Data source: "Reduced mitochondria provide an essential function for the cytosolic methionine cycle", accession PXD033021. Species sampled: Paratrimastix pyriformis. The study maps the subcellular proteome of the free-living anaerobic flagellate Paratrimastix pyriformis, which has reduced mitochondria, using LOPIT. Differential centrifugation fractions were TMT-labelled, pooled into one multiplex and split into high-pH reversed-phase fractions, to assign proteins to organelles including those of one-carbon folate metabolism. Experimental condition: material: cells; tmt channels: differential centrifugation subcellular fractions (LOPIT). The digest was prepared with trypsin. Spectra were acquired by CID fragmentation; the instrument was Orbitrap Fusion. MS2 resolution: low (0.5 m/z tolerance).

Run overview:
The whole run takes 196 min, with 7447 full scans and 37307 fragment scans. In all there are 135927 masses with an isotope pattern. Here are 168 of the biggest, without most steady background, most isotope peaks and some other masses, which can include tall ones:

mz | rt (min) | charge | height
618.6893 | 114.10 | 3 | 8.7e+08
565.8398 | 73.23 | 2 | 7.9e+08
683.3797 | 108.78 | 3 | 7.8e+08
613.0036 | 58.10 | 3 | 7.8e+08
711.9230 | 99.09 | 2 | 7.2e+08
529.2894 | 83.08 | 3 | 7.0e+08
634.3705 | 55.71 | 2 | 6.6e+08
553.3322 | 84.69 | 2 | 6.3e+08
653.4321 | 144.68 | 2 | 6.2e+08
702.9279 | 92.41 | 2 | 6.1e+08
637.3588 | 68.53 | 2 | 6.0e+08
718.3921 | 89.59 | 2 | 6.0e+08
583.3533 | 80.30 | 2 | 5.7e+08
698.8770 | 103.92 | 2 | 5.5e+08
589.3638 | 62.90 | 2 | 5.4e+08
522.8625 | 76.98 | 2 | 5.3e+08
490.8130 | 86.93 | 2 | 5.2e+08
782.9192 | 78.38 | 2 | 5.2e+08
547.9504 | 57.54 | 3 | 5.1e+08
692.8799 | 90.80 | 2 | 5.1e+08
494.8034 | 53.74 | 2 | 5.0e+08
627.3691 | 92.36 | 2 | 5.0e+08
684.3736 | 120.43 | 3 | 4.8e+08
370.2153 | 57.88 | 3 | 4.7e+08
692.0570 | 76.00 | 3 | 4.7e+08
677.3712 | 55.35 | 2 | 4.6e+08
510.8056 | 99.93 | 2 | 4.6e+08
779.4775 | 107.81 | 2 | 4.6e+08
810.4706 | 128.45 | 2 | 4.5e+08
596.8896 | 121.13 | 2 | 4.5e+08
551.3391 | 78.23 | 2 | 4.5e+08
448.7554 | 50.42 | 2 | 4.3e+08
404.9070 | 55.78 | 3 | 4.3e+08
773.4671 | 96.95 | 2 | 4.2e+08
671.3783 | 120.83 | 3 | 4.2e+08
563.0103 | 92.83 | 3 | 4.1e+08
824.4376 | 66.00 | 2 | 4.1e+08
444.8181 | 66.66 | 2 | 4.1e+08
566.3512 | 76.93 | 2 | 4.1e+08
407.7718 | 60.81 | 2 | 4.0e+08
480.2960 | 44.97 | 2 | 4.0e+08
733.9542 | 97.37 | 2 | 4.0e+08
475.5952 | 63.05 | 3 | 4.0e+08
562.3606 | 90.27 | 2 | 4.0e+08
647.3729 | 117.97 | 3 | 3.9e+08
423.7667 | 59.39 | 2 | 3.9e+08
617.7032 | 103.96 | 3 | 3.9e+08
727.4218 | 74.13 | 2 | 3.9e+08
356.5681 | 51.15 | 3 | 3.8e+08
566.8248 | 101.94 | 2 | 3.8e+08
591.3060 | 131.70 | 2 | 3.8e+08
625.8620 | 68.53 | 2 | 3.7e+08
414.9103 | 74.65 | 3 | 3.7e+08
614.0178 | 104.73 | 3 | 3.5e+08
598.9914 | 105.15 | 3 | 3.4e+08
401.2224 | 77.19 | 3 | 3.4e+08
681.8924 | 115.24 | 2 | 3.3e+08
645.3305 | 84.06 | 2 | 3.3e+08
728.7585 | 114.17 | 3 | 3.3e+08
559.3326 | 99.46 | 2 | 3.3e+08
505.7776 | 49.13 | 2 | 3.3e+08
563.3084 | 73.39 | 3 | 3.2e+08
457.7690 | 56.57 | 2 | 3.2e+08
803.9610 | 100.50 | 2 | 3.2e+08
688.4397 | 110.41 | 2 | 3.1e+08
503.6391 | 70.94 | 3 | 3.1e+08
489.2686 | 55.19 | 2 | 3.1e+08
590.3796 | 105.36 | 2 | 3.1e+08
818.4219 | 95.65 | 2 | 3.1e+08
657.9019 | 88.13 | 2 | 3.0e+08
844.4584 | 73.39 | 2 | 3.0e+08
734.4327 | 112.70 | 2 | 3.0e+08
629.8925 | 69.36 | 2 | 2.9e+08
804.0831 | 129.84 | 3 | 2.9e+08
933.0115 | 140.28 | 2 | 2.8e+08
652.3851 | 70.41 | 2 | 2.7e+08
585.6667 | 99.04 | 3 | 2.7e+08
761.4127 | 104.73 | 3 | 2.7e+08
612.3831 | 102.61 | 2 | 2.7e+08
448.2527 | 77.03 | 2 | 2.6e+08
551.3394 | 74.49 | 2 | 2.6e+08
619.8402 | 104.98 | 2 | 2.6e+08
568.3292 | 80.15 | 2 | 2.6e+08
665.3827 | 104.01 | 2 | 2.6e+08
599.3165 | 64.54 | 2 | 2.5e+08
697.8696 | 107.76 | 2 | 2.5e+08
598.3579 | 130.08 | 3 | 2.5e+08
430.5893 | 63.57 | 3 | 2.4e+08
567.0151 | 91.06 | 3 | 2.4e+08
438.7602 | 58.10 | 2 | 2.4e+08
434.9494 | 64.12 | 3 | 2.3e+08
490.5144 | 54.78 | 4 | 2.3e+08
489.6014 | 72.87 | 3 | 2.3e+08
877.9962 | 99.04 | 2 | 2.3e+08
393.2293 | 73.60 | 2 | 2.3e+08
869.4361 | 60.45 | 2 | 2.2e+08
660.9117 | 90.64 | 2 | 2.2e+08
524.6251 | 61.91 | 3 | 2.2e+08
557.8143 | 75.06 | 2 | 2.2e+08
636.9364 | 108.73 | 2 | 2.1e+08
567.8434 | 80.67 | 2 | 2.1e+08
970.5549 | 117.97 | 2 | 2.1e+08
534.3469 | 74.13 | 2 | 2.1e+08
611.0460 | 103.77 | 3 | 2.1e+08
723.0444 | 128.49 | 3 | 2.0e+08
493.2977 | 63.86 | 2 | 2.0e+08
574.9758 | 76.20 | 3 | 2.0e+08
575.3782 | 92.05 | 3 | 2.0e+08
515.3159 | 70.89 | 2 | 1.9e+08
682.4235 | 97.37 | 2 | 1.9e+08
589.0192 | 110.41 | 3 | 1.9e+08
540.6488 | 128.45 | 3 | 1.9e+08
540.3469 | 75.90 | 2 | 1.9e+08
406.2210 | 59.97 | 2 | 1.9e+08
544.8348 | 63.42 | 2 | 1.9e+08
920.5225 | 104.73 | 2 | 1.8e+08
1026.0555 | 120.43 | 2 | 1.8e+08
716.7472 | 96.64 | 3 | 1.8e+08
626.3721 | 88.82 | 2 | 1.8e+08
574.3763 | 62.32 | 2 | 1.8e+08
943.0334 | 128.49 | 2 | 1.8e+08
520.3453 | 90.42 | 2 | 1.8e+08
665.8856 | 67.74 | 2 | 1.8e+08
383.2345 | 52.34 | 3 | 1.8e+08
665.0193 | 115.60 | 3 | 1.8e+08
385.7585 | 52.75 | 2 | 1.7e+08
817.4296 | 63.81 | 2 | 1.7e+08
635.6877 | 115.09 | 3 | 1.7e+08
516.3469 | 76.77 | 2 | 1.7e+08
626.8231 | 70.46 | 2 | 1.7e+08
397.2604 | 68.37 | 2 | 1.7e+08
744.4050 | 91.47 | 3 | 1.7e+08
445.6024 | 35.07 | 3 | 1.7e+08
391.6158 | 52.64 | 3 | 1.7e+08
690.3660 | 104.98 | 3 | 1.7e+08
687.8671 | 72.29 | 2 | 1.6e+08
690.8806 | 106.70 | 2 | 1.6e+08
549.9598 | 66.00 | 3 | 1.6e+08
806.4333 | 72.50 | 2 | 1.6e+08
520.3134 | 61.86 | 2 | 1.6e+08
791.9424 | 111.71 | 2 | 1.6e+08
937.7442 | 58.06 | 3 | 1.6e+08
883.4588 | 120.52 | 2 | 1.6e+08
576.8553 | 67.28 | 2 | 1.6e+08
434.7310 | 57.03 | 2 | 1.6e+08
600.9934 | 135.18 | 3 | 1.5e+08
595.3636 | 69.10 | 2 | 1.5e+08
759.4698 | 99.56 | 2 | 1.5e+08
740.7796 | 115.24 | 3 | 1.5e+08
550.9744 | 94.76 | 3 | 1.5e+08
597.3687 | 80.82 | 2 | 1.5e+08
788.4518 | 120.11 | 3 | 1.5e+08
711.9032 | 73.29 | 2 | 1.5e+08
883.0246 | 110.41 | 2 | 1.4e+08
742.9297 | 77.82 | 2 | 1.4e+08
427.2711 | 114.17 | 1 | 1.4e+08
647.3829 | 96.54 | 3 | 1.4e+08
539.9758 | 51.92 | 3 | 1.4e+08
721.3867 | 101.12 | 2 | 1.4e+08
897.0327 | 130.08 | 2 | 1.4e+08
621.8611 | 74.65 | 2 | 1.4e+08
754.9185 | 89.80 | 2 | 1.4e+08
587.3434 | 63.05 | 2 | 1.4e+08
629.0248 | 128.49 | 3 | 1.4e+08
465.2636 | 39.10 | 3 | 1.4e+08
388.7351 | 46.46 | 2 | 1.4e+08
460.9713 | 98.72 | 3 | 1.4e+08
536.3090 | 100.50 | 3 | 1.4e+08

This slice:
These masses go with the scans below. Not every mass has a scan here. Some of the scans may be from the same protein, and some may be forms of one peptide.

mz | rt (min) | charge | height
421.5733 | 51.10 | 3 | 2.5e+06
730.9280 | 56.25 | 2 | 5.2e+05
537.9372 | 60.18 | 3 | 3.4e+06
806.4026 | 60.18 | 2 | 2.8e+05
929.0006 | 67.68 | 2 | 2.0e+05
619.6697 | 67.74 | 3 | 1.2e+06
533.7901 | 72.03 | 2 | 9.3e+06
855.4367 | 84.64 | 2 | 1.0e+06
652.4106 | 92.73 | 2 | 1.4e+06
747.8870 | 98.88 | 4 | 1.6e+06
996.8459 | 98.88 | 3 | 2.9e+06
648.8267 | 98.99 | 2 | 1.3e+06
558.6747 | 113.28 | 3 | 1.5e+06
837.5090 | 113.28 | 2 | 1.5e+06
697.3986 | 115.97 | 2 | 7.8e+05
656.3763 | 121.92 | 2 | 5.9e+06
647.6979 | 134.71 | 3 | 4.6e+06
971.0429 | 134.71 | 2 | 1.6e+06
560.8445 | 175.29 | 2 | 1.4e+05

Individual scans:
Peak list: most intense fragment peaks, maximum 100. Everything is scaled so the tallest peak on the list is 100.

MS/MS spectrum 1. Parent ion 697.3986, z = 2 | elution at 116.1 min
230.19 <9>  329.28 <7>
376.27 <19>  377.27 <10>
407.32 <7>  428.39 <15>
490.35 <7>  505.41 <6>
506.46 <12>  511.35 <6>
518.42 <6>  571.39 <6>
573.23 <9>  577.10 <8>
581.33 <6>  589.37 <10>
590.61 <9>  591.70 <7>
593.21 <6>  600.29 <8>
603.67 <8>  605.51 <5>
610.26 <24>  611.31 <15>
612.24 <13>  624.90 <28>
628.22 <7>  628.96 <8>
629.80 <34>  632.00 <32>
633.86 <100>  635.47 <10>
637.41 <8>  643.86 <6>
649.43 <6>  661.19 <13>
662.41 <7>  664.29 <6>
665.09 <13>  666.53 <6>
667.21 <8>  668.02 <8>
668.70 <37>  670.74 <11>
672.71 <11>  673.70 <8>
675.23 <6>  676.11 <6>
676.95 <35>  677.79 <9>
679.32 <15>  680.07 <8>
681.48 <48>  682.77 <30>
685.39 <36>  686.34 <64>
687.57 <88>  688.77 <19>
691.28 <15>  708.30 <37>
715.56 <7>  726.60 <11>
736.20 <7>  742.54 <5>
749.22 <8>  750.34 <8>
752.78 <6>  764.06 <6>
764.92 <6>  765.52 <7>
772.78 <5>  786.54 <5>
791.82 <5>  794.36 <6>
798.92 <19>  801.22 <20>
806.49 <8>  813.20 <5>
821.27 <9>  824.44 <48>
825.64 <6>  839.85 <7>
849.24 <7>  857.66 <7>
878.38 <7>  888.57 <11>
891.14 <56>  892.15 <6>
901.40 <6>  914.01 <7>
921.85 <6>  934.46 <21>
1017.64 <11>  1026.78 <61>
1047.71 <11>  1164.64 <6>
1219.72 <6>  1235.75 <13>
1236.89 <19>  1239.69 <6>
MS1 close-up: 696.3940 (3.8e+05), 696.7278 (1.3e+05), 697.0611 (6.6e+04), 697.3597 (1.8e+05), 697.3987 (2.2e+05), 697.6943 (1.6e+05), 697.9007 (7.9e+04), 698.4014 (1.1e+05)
Annotation: 686.34 -> y6 | 708.30 -> b4 | 934.46 -> b6 | 801.22 -> y7 | 506.46 -> b2 | 1047.71 -> b7 | 1017.64 -> y9 | 888.57 -> y8 | 821.27 -> b5 | 573.23 -> y5 | 329.28 -> y3-H2O | 593.21 -> b3 | 1219.72 -> b9
Leading candidate: [TMT6plex]-FESDILLATR, probability 90%
Source protein: Uncharacterized protein (PAPYR_6470, A0ABQ8UKE6)

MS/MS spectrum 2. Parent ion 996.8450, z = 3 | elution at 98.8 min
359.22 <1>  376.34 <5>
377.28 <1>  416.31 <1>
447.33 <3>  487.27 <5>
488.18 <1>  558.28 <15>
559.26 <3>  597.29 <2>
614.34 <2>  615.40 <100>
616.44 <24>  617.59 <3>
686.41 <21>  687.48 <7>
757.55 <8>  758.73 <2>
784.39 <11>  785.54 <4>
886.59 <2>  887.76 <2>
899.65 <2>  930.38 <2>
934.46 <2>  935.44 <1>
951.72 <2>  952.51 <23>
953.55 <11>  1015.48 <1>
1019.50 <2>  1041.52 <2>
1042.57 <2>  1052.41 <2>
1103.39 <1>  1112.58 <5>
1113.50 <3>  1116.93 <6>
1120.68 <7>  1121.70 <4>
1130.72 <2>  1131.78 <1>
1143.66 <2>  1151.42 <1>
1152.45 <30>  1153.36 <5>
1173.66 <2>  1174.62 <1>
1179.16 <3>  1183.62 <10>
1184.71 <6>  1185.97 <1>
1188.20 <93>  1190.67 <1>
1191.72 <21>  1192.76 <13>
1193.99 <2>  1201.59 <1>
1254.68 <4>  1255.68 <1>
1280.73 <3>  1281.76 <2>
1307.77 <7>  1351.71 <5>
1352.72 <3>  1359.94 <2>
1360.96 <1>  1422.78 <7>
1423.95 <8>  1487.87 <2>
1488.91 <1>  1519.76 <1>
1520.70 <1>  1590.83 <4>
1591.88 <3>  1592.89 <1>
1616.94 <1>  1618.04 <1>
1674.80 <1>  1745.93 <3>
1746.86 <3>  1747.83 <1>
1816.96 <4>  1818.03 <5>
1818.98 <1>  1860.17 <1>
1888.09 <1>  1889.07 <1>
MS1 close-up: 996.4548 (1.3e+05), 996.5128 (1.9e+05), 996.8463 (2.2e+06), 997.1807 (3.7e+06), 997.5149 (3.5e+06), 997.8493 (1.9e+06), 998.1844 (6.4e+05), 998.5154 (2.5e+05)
Annotation: 615.40 -> y4 | 1152.45 -> b22(2+) | 616.44 -> y4 M+1 | 952.51 -> b8 | 1191.72 -> b11 | 686.41 -> y5 | 558.28 -> b4 | 1192.76 -> b11 M+1 | 784.39 -> b6 | 953.55 -> b8 M+1 | 757.55 -> y6 | 1120.68 -> b10 | 687.48 -> y5 M+1 | 376.34 -> y1 | 487.27 -> b3 | 1112.58 -> y9-H2O | 785.54 -> b6 M+1 | 1121.70 -> b10 M+1 | 447.33 -> y2 | 1113.50 -> y9-H2O M+1 | 1746.86 -> b17 M+1 | 559.26 -> b4 M+1 | 1745.93 -> b17 | 886.59 -> y7 | 758.73 -> y6 M+1 | 488.18 -> b3 M+1 | 377.28 -> y1 M+1
Leading candidate: [TMT6plex]-EGAAPEPAPAAPAGAEELDEEAAPAAK[TMT6plex], probability 99%
Source protein: CLASP N-terminal domain-containing protein (PAPYR_1986, A0ABQ8UV36)

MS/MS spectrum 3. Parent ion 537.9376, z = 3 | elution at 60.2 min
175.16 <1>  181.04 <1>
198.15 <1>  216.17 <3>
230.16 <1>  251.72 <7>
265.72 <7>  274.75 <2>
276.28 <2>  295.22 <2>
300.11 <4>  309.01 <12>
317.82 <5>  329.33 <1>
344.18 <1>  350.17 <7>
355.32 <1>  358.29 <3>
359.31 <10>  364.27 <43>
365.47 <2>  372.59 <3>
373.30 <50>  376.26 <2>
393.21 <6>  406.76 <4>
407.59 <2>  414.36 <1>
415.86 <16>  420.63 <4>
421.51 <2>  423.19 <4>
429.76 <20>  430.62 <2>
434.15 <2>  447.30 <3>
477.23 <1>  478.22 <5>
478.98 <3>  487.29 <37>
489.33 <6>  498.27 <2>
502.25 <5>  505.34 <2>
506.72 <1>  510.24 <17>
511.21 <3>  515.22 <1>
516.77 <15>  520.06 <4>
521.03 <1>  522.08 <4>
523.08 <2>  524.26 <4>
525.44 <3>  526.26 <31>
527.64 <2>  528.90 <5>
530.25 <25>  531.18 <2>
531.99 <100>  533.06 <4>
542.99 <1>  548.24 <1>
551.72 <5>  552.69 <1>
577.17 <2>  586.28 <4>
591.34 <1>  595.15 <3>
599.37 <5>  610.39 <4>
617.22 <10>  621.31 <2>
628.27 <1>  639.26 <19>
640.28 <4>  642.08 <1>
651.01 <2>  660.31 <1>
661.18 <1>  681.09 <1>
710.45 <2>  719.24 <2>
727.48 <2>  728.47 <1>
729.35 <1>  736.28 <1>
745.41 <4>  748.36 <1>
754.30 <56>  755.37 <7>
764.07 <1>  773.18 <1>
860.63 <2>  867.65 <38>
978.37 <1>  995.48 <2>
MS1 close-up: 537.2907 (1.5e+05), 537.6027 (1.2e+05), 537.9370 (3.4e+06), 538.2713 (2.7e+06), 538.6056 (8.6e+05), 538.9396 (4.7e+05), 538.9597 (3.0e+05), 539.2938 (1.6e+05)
Annotation: 531.99 -> precursor-H2O(3+) | 754.30 -> y6 | 373.30 -> b4(2+) | 487.29 -> b6(2+) | 530.25 -> b2 | 429.76 -> b5(2+) | 639.26 -> y5 | 510.24 -> y4 | 309.01 -> b3(2+) | 617.22 -> b3 | 755.37 -> y6 M+1 | 393.21 -> b1 | 502.25 -> a2 | 599.37 -> b3-H2O | 551.72 -> b7(2+) | 423.19 -> y3 | 745.41 -> b4 | 640.28 -> y5 M+1 | 610.39 -> y10(2+) | 511.21 -> y4 M+1 | 995.48 -> y8 | 434.15 -> y7(2+) | 531.18 -> b2 M+1
Leading candidate: [TMT6plex]-YHSQIDESFTR, probability 99%
Source protein: F-actin-capping protein subunit alpha (PAPYR_4139, A0ABQ8UKL0)

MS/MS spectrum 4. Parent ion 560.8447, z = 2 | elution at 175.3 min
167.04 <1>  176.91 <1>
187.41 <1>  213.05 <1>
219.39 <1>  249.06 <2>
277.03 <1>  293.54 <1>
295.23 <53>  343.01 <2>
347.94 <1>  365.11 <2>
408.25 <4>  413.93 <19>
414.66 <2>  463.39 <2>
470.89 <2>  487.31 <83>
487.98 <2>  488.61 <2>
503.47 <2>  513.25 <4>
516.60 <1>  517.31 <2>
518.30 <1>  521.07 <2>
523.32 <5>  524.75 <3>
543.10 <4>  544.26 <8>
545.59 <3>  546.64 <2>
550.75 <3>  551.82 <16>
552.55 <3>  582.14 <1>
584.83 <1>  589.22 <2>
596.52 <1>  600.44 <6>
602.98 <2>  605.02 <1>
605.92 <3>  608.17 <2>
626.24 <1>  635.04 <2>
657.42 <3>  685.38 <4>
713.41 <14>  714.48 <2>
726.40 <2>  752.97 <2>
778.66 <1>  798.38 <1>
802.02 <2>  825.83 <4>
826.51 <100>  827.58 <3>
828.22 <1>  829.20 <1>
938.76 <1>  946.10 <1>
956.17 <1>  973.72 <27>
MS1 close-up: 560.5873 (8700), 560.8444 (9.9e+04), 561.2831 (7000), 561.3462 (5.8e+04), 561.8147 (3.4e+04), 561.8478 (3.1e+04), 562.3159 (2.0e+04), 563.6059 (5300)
Annotation: 826.51 -> b6 | 295.23 -> y2 | 973.72 -> b7 | 551.82 -> precursor-H2O(2+) | 713.41 -> b5 | 600.44 -> b4 | 408.25 -> y3 | 513.25 -> b3 | 685.38 -> a5 | 827.58 -> b6 M+1 | 714.48 -> b5 M+1 | 608.17 -> y5
Leading candidate: [TMT6plex]-IGLSLLFE, probability 99%
Source protein: Uncharacterized protein (PAPYR_2234, A0ABQ8URQ0)

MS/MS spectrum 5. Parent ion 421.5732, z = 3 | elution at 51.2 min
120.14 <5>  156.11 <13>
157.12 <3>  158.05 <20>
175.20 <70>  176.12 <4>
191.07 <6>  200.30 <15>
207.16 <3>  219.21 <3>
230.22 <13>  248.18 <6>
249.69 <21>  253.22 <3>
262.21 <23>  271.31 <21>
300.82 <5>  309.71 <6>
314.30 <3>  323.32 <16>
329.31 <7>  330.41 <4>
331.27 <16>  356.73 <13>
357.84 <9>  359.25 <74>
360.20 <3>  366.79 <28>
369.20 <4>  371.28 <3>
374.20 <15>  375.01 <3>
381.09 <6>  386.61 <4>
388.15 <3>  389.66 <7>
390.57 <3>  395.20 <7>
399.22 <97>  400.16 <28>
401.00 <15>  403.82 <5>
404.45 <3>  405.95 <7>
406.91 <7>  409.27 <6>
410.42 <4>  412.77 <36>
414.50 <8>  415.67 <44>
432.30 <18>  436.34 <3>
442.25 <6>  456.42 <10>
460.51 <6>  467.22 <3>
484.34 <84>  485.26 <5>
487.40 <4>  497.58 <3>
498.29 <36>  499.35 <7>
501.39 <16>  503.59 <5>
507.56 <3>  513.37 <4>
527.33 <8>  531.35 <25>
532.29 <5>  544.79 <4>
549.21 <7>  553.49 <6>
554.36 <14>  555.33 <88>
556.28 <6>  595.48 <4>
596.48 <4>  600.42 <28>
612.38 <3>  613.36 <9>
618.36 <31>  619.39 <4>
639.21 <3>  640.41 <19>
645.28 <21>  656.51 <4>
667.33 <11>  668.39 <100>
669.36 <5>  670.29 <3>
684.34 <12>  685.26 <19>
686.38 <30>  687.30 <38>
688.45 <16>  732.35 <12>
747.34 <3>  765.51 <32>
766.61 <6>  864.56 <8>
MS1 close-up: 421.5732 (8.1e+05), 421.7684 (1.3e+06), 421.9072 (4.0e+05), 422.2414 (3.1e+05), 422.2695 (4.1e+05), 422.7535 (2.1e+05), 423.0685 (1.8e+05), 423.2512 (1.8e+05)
Annotation: 399.22 -> y3 | 175.20 -> y1 | 415.67 -> precursor-H2O(3+) | 498.29 -> y4 | 765.51 -> b5 | 618.36 -> b4 | 400.16 -> y3 M+1 | 600.42 -> b4-H2O | 366.79 -> y6(2+) | 531.35 -> b3 | 262.21 -> y2 | 645.28 -> y5 | 249.69 -> y4(2+) | 432.30 -> b2 | 501.39 -> b7(2+) | 331.27 -> b1 | 323.32 -> y5(2+) | 200.30 -> y3(2+) | 374.20 -> b5-H2O(2+) | 732.35 -> y6 | 864.56 -> b6 | 499.35 -> y4 M+1 | 766.61 -> b5 M+1 | 120.14 -> Imm-F | 532.29 -> b3 M+1 | 619.39 -> b4 M+1 | 544.79 -> b8(2+) | 513.37 -> b3-H2O
Leading candidate: [TMT6plex]-TTVSFVHSR, probability 99%
Source protein: Uncharacterized protein (PAPYR_2234, A0ABQ8URQ0)

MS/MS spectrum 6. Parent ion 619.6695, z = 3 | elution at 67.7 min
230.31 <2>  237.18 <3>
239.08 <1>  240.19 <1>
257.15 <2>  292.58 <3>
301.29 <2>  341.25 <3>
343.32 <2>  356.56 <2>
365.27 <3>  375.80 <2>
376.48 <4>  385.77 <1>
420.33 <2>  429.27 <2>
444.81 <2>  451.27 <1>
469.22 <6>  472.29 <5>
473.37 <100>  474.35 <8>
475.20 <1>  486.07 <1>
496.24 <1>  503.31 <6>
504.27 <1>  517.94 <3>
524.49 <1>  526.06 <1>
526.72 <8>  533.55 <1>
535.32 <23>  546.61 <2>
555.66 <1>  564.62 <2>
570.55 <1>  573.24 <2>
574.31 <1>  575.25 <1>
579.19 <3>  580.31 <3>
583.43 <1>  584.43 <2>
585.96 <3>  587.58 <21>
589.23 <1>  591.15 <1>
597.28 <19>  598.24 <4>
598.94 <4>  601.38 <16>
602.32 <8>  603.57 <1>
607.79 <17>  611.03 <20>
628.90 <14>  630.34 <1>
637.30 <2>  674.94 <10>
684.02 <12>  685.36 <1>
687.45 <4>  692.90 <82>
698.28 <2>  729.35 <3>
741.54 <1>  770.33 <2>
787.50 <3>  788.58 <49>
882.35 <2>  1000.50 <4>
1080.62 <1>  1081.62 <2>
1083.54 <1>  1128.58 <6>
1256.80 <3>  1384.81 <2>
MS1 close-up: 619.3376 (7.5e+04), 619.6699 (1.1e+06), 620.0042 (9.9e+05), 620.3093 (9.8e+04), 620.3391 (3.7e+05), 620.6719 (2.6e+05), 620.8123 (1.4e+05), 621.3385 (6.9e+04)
Annotation: 473.37 -> y2 | 692.90 -> b10(2+) | 788.58 -> b5 | 535.32 -> y7(2+) | 601.38 -> y3 | 628.90 -> b9(2+) | 684.02 -> b10-H2O(2+) | 526.72 -> y7-NH3(2+) or y7-H2O(2+) | 474.35 -> y2 M+1 | 602.32 -> y3 M+1 | 503.31 -> b2 | 1128.58 -> b8 | 687.45 -> b4 | 1000.50 -> b7 | 365.27 -> y4(2+) | 237.18 -> y2(2+) | 729.35 -> y4 | 585.96 -> y8(2+) | 343.32 -> b1 | 504.27 -> b2 M+1
Leading candidate: [TMT6plex]-IC[Carbamidomethyl]PSTPDQQQPK[TMT6plex], probability 99%
Source protein: dCTP deaminase (PAPYR_8186, A0ABQ8UFS3)

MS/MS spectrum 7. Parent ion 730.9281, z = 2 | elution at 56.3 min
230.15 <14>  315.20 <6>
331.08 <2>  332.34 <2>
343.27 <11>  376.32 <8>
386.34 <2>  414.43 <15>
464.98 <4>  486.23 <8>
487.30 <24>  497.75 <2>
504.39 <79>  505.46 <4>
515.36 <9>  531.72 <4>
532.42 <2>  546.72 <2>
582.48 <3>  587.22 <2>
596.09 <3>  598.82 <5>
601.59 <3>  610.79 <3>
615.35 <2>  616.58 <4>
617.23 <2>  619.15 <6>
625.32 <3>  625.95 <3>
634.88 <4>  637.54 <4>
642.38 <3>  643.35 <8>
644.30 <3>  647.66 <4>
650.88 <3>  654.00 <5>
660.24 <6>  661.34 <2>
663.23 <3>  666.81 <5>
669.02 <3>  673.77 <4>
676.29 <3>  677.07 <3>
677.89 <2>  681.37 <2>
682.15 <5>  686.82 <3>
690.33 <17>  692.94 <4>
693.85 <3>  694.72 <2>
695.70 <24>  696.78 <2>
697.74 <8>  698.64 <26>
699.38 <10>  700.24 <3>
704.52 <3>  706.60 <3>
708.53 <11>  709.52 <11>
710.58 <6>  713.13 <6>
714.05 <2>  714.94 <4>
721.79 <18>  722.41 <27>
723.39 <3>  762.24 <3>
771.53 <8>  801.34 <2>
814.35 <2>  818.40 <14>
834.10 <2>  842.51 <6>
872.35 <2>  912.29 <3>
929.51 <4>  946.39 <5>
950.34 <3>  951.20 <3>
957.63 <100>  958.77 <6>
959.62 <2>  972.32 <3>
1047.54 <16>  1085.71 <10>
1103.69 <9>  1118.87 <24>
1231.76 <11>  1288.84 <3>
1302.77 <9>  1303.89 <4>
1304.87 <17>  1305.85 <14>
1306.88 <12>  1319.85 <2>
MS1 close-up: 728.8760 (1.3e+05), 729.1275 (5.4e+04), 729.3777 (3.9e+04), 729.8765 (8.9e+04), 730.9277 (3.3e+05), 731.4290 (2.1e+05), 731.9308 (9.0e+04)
Annotation: 957.63 -> b7 | 504.39 -> y2 | 487.30 -> a3 or y2-NH3 | 1118.87 -> y8 | 721.79 -> precursor-H2O(2+) | 690.33 -> y4 | 1047.54 -> y7 | 414.43 -> b2 | 818.40 -> y5 | 343.27 -> b1 | 1085.71 -> b8 | 515.36 -> b3 | 771.53 -> b5 | 376.32 -> y1 | 643.35 -> b4 | 842.51 -> b6 | 958.77 -> b7 M+1 | 315.20 -> a1 | 505.46 -> y2 M+1 | 644.30 -> b4 M+1 | 386.34 -> a2
Leading candidate: [TMT6plex]-LATQQADQK[TMT6plex], probability 99%
Source protein: CLASP N-terminal domain-containing protein (PAPYR_1986, A0ABQ8UV36)

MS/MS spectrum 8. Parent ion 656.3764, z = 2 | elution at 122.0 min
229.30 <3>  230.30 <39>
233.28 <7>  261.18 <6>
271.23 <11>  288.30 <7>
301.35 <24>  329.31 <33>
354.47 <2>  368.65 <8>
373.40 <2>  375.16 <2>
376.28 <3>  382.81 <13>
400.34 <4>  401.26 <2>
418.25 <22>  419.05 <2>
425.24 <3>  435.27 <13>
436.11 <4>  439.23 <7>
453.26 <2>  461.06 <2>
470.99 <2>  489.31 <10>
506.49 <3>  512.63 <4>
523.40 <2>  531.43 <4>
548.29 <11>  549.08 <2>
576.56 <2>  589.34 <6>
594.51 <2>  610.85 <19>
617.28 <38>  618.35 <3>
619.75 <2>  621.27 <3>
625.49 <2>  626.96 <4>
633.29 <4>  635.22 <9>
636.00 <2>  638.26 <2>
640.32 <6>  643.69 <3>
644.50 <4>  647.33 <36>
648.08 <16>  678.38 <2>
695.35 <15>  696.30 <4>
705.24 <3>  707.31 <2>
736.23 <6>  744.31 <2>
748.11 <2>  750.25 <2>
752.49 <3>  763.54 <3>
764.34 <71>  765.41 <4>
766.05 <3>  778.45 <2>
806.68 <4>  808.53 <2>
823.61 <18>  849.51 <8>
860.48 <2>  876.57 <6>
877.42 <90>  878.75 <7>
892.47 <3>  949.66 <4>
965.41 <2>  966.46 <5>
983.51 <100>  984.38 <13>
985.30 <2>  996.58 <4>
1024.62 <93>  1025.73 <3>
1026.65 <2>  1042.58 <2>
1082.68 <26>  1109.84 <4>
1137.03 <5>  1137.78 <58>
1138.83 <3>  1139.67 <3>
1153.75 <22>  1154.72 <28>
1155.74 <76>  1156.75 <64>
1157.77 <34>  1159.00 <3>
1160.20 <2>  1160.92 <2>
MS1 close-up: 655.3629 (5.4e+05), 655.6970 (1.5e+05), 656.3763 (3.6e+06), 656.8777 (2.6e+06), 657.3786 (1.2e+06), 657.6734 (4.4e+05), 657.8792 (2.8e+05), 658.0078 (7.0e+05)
Annotation: 983.51 -> y7 | 1024.62 -> b6 | 877.42 -> b5 | 764.34 -> b4 | 1137.78 -> b7 | 617.28 -> b3 | 647.33 -> precursor-H2O(2+) | 329.31 -> b1 | 301.35 -> a1 | 418.25 -> y3-NH3 | 823.61 -> y6 | 695.35 -> y5 | 435.27 -> y3 | 984.38 -> y7 M+1 | 271.23 -> y2-NH3 | 548.29 -> y4 | 489.31 -> b2 | 849.51 -> a5 | 288.30 -> y2 | 589.34 -> a3 | 966.46 -> y7-NH3 | 696.30 -> y5 M+1 | 436.11 -> y3 M+1 | 765.41 -> b4 M+1 | 618.35 -> b3 M+1 | 1025.73 -> b6 M+1 | 1138.83 -> b7 M+1 | 419.05 -> y3-NH3 M+1 | 678.38 -> y5-NH3
Leading candidate: [TMT6plex]-VC[Carbamidomethyl]QFIFLR, probability 99%
Source protein: dCTP deaminase (PAPYR_8186, A0ABQ8UFS3)

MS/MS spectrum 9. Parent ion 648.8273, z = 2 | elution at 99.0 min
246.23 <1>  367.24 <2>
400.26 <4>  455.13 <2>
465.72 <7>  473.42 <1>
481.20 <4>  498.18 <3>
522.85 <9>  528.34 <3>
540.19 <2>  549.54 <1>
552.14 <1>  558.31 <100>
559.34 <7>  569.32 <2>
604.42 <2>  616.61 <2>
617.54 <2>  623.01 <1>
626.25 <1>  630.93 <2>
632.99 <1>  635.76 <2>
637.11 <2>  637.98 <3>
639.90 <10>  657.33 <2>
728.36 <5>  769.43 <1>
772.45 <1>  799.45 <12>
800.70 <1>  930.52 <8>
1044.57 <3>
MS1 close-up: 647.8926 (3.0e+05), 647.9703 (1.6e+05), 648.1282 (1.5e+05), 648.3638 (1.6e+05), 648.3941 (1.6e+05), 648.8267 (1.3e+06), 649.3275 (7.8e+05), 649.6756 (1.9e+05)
Annotation: 799.45 -> b6 | 639.90 -> precursor-H2O(2+) | 930.52 -> b7 | 728.36 -> b5 | 481.20 -> y4-NH3 | 498.18 -> y4 | 528.34 -> b3 | 1044.57 -> b8 | 367.24 -> y3 | 657.33 -> b4
Leading candidate: [TMT6plex]-QAVEAAMNAY, probability 99%
Source protein: F-actin-capping protein subunit alpha (PAPYR_4139, A0ABQ8UKL0)

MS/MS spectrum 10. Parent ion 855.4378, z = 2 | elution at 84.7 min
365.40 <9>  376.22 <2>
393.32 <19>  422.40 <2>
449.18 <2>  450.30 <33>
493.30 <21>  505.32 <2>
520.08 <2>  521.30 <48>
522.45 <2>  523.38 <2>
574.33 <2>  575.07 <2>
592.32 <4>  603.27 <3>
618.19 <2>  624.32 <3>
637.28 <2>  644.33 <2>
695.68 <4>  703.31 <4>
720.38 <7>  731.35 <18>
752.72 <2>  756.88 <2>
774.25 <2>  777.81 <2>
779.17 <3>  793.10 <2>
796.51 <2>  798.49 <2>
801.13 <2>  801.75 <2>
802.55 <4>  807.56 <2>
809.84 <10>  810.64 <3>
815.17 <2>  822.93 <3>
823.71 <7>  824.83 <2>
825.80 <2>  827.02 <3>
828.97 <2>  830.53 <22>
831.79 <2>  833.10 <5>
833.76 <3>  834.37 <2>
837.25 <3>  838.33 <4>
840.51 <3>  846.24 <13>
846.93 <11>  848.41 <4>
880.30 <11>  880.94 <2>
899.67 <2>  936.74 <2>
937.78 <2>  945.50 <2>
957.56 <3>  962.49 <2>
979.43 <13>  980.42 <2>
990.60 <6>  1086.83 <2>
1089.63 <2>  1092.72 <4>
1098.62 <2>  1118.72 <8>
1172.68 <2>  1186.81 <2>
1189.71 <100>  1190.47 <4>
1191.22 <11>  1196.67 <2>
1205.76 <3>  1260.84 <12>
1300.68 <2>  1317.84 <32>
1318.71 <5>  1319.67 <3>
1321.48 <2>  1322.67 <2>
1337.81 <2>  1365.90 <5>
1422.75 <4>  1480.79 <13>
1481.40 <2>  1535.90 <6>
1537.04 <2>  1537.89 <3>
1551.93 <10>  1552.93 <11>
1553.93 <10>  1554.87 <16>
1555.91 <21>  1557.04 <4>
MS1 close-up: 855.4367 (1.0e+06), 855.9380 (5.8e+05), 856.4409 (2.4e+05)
Annotation: 1189.71 -> y10 | 521.30 -> b3 | 450.30 -> b2 | 1317.84 -> y12 | 830.53 -> b6 | 493.30 -> a3 | 393.32 -> b1 | 731.35 -> b5 | 846.24 -> precursor-H2O(2+) | 979.43 -> y8 | 1260.84 -> y11 | 880.30 -> y7 | 365.40 -> a1 | 1118.72 -> b8 | 720.38 -> y6 | 1535.90 -> b12 | 990.60 -> b7 | 1318.71 -> y12 M+1 | 1422.75 -> b11 | 802.55 -> a6 | 592.32 -> y5 | 1205.76 -> b9 | 574.33 -> y5-H2O | 522.45 -> b3 M+1 | 1172.68 -> y10-NH3 | 422.40 -> a2 | 980.42 -> y8 M+1 | 505.32 -> y4 | 1537.04 -> b12 M+1
Leading candidate: [TMT6plex]-YGAPIVC[Carbamidomethyl]QSC[Carbamidomethyl]GLR, probability 99%
Source protein: Uncharacterized protein (PAPYR_440, A0ABQ8UXI1)

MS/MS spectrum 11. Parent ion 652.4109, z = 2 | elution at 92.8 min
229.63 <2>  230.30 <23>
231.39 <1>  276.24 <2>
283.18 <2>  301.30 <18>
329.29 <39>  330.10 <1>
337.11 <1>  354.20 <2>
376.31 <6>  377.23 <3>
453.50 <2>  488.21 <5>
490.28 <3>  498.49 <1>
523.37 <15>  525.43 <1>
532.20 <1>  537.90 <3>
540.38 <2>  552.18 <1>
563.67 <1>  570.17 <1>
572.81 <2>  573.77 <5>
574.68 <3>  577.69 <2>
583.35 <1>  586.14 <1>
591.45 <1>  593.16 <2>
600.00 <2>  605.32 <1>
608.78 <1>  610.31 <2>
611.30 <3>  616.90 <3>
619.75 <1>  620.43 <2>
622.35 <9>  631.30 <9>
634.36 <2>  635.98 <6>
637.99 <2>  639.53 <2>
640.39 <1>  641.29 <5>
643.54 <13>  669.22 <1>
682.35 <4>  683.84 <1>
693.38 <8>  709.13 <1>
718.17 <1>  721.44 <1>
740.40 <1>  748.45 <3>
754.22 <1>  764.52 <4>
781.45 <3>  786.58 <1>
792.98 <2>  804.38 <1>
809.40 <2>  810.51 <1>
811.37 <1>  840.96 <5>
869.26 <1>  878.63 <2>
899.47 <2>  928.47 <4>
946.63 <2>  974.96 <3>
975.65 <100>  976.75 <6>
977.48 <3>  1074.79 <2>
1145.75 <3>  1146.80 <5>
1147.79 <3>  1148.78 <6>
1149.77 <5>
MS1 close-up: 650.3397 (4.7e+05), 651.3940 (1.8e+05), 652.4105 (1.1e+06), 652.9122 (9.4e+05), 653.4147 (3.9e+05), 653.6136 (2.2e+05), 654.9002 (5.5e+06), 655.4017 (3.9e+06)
Annotation: 975.65 -> y7 | 329.29 -> b1 | 301.30 -> a1 | 523.37 -> y2 or b3-NH3 | 643.54 -> precursor-H2O(2+) | 622.35 -> y3 | 693.38 -> y4 | 376.31 -> y1 | 976.75 -> y7 M+1 | 928.47 -> b7 | 682.35 -> b5 | 781.45 -> b6 | 611.30 -> b4 | 540.38 -> b3
Leading candidate: [TMT6plex]-VPNAAVFK[TMT6plex], probability 99%
Source protein: RNA polymerase II core subunit (PAPYR_1000, A0ABQ8UW79)

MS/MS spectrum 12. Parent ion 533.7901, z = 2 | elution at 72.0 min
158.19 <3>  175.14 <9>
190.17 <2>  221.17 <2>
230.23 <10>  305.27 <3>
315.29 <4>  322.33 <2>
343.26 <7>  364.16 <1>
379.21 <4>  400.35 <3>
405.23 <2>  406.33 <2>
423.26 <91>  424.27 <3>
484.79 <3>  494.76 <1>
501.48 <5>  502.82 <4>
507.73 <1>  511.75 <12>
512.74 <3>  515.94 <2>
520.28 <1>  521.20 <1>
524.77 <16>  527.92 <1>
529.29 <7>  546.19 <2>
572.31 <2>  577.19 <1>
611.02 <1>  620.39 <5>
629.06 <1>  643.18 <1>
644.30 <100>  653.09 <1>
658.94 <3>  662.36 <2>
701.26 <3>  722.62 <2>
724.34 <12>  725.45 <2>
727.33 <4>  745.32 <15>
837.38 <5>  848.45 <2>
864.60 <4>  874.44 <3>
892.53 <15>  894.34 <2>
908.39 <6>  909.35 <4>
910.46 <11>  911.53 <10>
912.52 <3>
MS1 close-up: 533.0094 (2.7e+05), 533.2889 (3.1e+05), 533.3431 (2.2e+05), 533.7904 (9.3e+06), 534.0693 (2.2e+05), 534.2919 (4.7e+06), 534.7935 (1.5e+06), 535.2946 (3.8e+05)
Annotation: 644.30 -> b4 | 423.26 -> y3 | 524.77 -> precursor-H2O(2+) | 745.32 -> b5 | 892.53 -> b6 | 724.34 -> y6 | 175.14 -> y1 | 343.26 -> b1 | 529.29 -> b3 | 501.48 -> a3 | 727.33 -> b5-H2O | 315.29 -> a1 | 424.27 -> y3 M+1 | 400.35 -> b2 | 158.19 -> y1-NH3 | 874.44 -> b6-H2O | 322.33 -> y2 | 725.45 -> y6 M+1
Leading candidate: [TMT6plex]-LGEDTFR, probability 99%
Source protein: F-actin-capping protein subunit alpha (PAPYR_4139, A0ABQ8UKL0)

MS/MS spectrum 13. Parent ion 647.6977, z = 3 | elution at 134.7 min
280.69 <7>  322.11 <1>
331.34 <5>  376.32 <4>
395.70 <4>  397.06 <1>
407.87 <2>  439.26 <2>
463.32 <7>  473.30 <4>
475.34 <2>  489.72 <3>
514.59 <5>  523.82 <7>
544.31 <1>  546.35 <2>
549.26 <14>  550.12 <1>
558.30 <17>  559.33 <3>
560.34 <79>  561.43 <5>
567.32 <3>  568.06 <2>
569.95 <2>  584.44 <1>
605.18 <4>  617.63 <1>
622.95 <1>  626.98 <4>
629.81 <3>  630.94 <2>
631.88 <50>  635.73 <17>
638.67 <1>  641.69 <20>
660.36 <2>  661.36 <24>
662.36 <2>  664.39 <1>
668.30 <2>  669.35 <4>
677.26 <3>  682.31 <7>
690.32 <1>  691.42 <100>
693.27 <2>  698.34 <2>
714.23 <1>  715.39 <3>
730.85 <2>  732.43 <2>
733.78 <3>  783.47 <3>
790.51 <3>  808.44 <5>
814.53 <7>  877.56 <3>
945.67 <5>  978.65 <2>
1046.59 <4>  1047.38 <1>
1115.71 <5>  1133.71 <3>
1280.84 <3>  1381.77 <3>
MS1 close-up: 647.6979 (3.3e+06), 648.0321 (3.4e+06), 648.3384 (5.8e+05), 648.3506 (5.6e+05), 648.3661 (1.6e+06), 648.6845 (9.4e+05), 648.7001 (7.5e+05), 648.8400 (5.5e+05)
Annotation: 691.42 -> b11(2+) | 560.34 -> y3 | 631.88 -> b10-H2O(2+) | 661.36 -> y4 | 641.69 -> precursor-H2O(3+) | 558.30 -> b9-H2O(2+) | 280.69 -> y3(2+) | 463.32 -> y2 | 814.53 -> b6 | 523.82 -> b8(2+) | 331.34 -> y4(2+) | 945.67 -> b7 | 808.44 -> y5 | 561.43 -> y3 M+1 | 473.30 -> b7(2+) | 376.32 -> y1 | 1046.59 -> b8 | 1133.71 -> b9 | 790.51 -> y5-H2O | 715.39 -> b5 | 783.47 -> b13(2+) | 1381.77 -> b11 | 877.56 -> y6-H2O | 567.32 -> b9(2+)
Leading candidate: [TMT6plex]-LSGLDVMTSFTPSK[TMT6plex], probability 99%
Source protein: Uncharacterized protein (PAPYR_2234, A0ABQ8URQ0)

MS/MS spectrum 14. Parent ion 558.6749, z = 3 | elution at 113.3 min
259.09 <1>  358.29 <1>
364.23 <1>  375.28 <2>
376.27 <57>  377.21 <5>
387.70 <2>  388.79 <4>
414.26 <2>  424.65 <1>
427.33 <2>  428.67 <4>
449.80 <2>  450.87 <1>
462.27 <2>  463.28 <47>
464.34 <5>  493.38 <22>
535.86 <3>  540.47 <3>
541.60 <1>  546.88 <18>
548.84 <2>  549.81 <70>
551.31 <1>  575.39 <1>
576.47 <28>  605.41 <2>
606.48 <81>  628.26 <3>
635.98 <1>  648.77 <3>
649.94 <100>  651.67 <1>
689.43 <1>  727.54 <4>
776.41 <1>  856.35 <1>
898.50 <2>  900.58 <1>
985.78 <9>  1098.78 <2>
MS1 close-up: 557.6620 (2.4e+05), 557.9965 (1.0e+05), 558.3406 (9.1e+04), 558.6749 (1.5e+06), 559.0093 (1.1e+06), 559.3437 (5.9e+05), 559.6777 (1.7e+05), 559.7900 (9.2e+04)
Annotation: 649.94 -> b10(2+) | 606.48 -> b9(2+) | 549.81 -> b8(2+) | 376.27 -> y1 | 463.28 -> y2 | 576.47 -> y3 | 493.38 -> b7(2+) | 985.78 -> b7 | 464.34 -> y2 M+1 | 377.21 -> y1 M+1 | 727.54 -> b5 | 628.26 -> b4
Leading candidate: [TMT6plex]-TTPVVEEIISK[TMT6plex], probability 99%
Source protein: DUF541 domain-containing protein (PAPYR_2589, A0ABQ8UTR7)

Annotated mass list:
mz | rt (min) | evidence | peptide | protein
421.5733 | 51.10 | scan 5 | [TMT6plex]-TTVSFVHSR | Uncharacterized protein (A0ABQ8URQ0)
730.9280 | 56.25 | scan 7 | [TMT6plex]-LATQQADQK[TMT6plex] | CLASP N-terminal domain-containing protein (A0ABQ8UV36)
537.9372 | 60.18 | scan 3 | [TMT6plex]-YHSQIDESFTR | F-actin-capping protein subunit alpha (A0ABQ8UKL0)
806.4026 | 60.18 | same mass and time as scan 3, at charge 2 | [TMT6plex]-YHSQIDESFTR | F-actin-capping protein subunit alpha (A0ABQ8UKL0)
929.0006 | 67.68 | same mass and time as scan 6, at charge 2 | [TMT6plex]-IC[Carbamidomethyl]PSTPDQQQPK[TMT6plex] | dCTP deaminase (A0ABQ8UFS3)
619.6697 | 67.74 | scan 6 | [TMT6plex]-IC[Carbamidomethyl]PSTPDQQQPK[TMT6plex] | dCTP deaminase (A0ABQ8UFS3)
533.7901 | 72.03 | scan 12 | [TMT6plex]-LGEDTFR | F-actin-capping protein subunit alpha (A0ABQ8UKL0)
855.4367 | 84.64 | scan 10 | [TMT6plex]-YGAPIVC[Carbamidomethyl]QSC[Carbamidomethyl]GLR | Uncharacterized protein (A0ABQ8UXI1)
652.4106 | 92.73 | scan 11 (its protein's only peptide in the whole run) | [TMT6plex]-VPNAAVFK[TMT6plex] | RNA polymerase II core subunit (A0ABQ8UW79) (rests on one peptide)
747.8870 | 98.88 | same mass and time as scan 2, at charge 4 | [TMT6plex]-EGAAPEPAPAAPAGAEELDEEAAPAAK[TMT6plex] | CLASP N-terminal domain-containing protein (A0ABQ8UV36)
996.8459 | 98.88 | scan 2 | [TMT6plex]-EGAAPEPAPAAPAGAEELDEEAAPAAK[TMT6plex] | CLASP N-terminal domain-containing protein (A0ABQ8UV36)
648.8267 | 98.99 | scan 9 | [TMT6plex]-QAVEAAMNAY | F-actin-capping protein subunit alpha (A0ABQ8UKL0)
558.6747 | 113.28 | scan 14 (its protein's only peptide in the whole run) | [TMT6plex]-TTPVVEEIISK[TMT6plex] | DUF541 domain-containing protein (A0ABQ8UTR7) (rests on one peptide)
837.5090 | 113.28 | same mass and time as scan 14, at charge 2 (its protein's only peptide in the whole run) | [TMT6plex]-TTPVVEEIISK[TMT6plex] | DUF541 domain-containing protein (A0ABQ8UTR7) (rests on one peptide)
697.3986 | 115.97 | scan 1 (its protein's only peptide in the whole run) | [TMT6plex]-FESDILLATR | Uncharacterized protein (A0ABQ8UKE6) (rests on one peptide)
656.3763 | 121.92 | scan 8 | [TMT6plex]-VC[Carbamidomethyl]QFIFLR | dCTP deaminase (A0ABQ8UFS3)
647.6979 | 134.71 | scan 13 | [TMT6plex]-LSGLDVMTSFTPSK[TMT6plex] | Uncharacterized protein (A0ABQ8URQ0)
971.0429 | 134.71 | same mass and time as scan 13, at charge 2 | [TMT6plex]-LSGLDVMTSFTPSK[TMT6plex] | Uncharacterized protein (A0ABQ8URQ0)
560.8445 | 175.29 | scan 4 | [TMT6plex]-IGLSLLFE | Uncharacterized protein (A0ABQ8URQ0)

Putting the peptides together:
- Scans 2 and 7: 2 peptides of CLASP N-terminal domain-containing protein (PAPYR_1986, A0ABQ8UV36). These scans cover residues 276-302 and 419-427 of its 525 residues.
- Scans 3, 9 and 12: 3 peptides of F-actin-capping protein subunit alpha (PAPYR_4139, A0ABQ8UKL0). These scans cover residues 117-126 and 235-252 of its 283 residues.
- Scans 4, 5 and 13: 3 peptides of Uncharacterized protein (PAPYR_2234, A0ABQ8URQ0). These scans cover residues 30-43, 186-194 and 309-316 of its 316 residues.
- Scans 6 and 8: 2 peptides of dCTP deaminase (PAPYR_8186, A0ABQ8UFS3). These scans cover residues 5-16 and 186-193 of its 209 residues.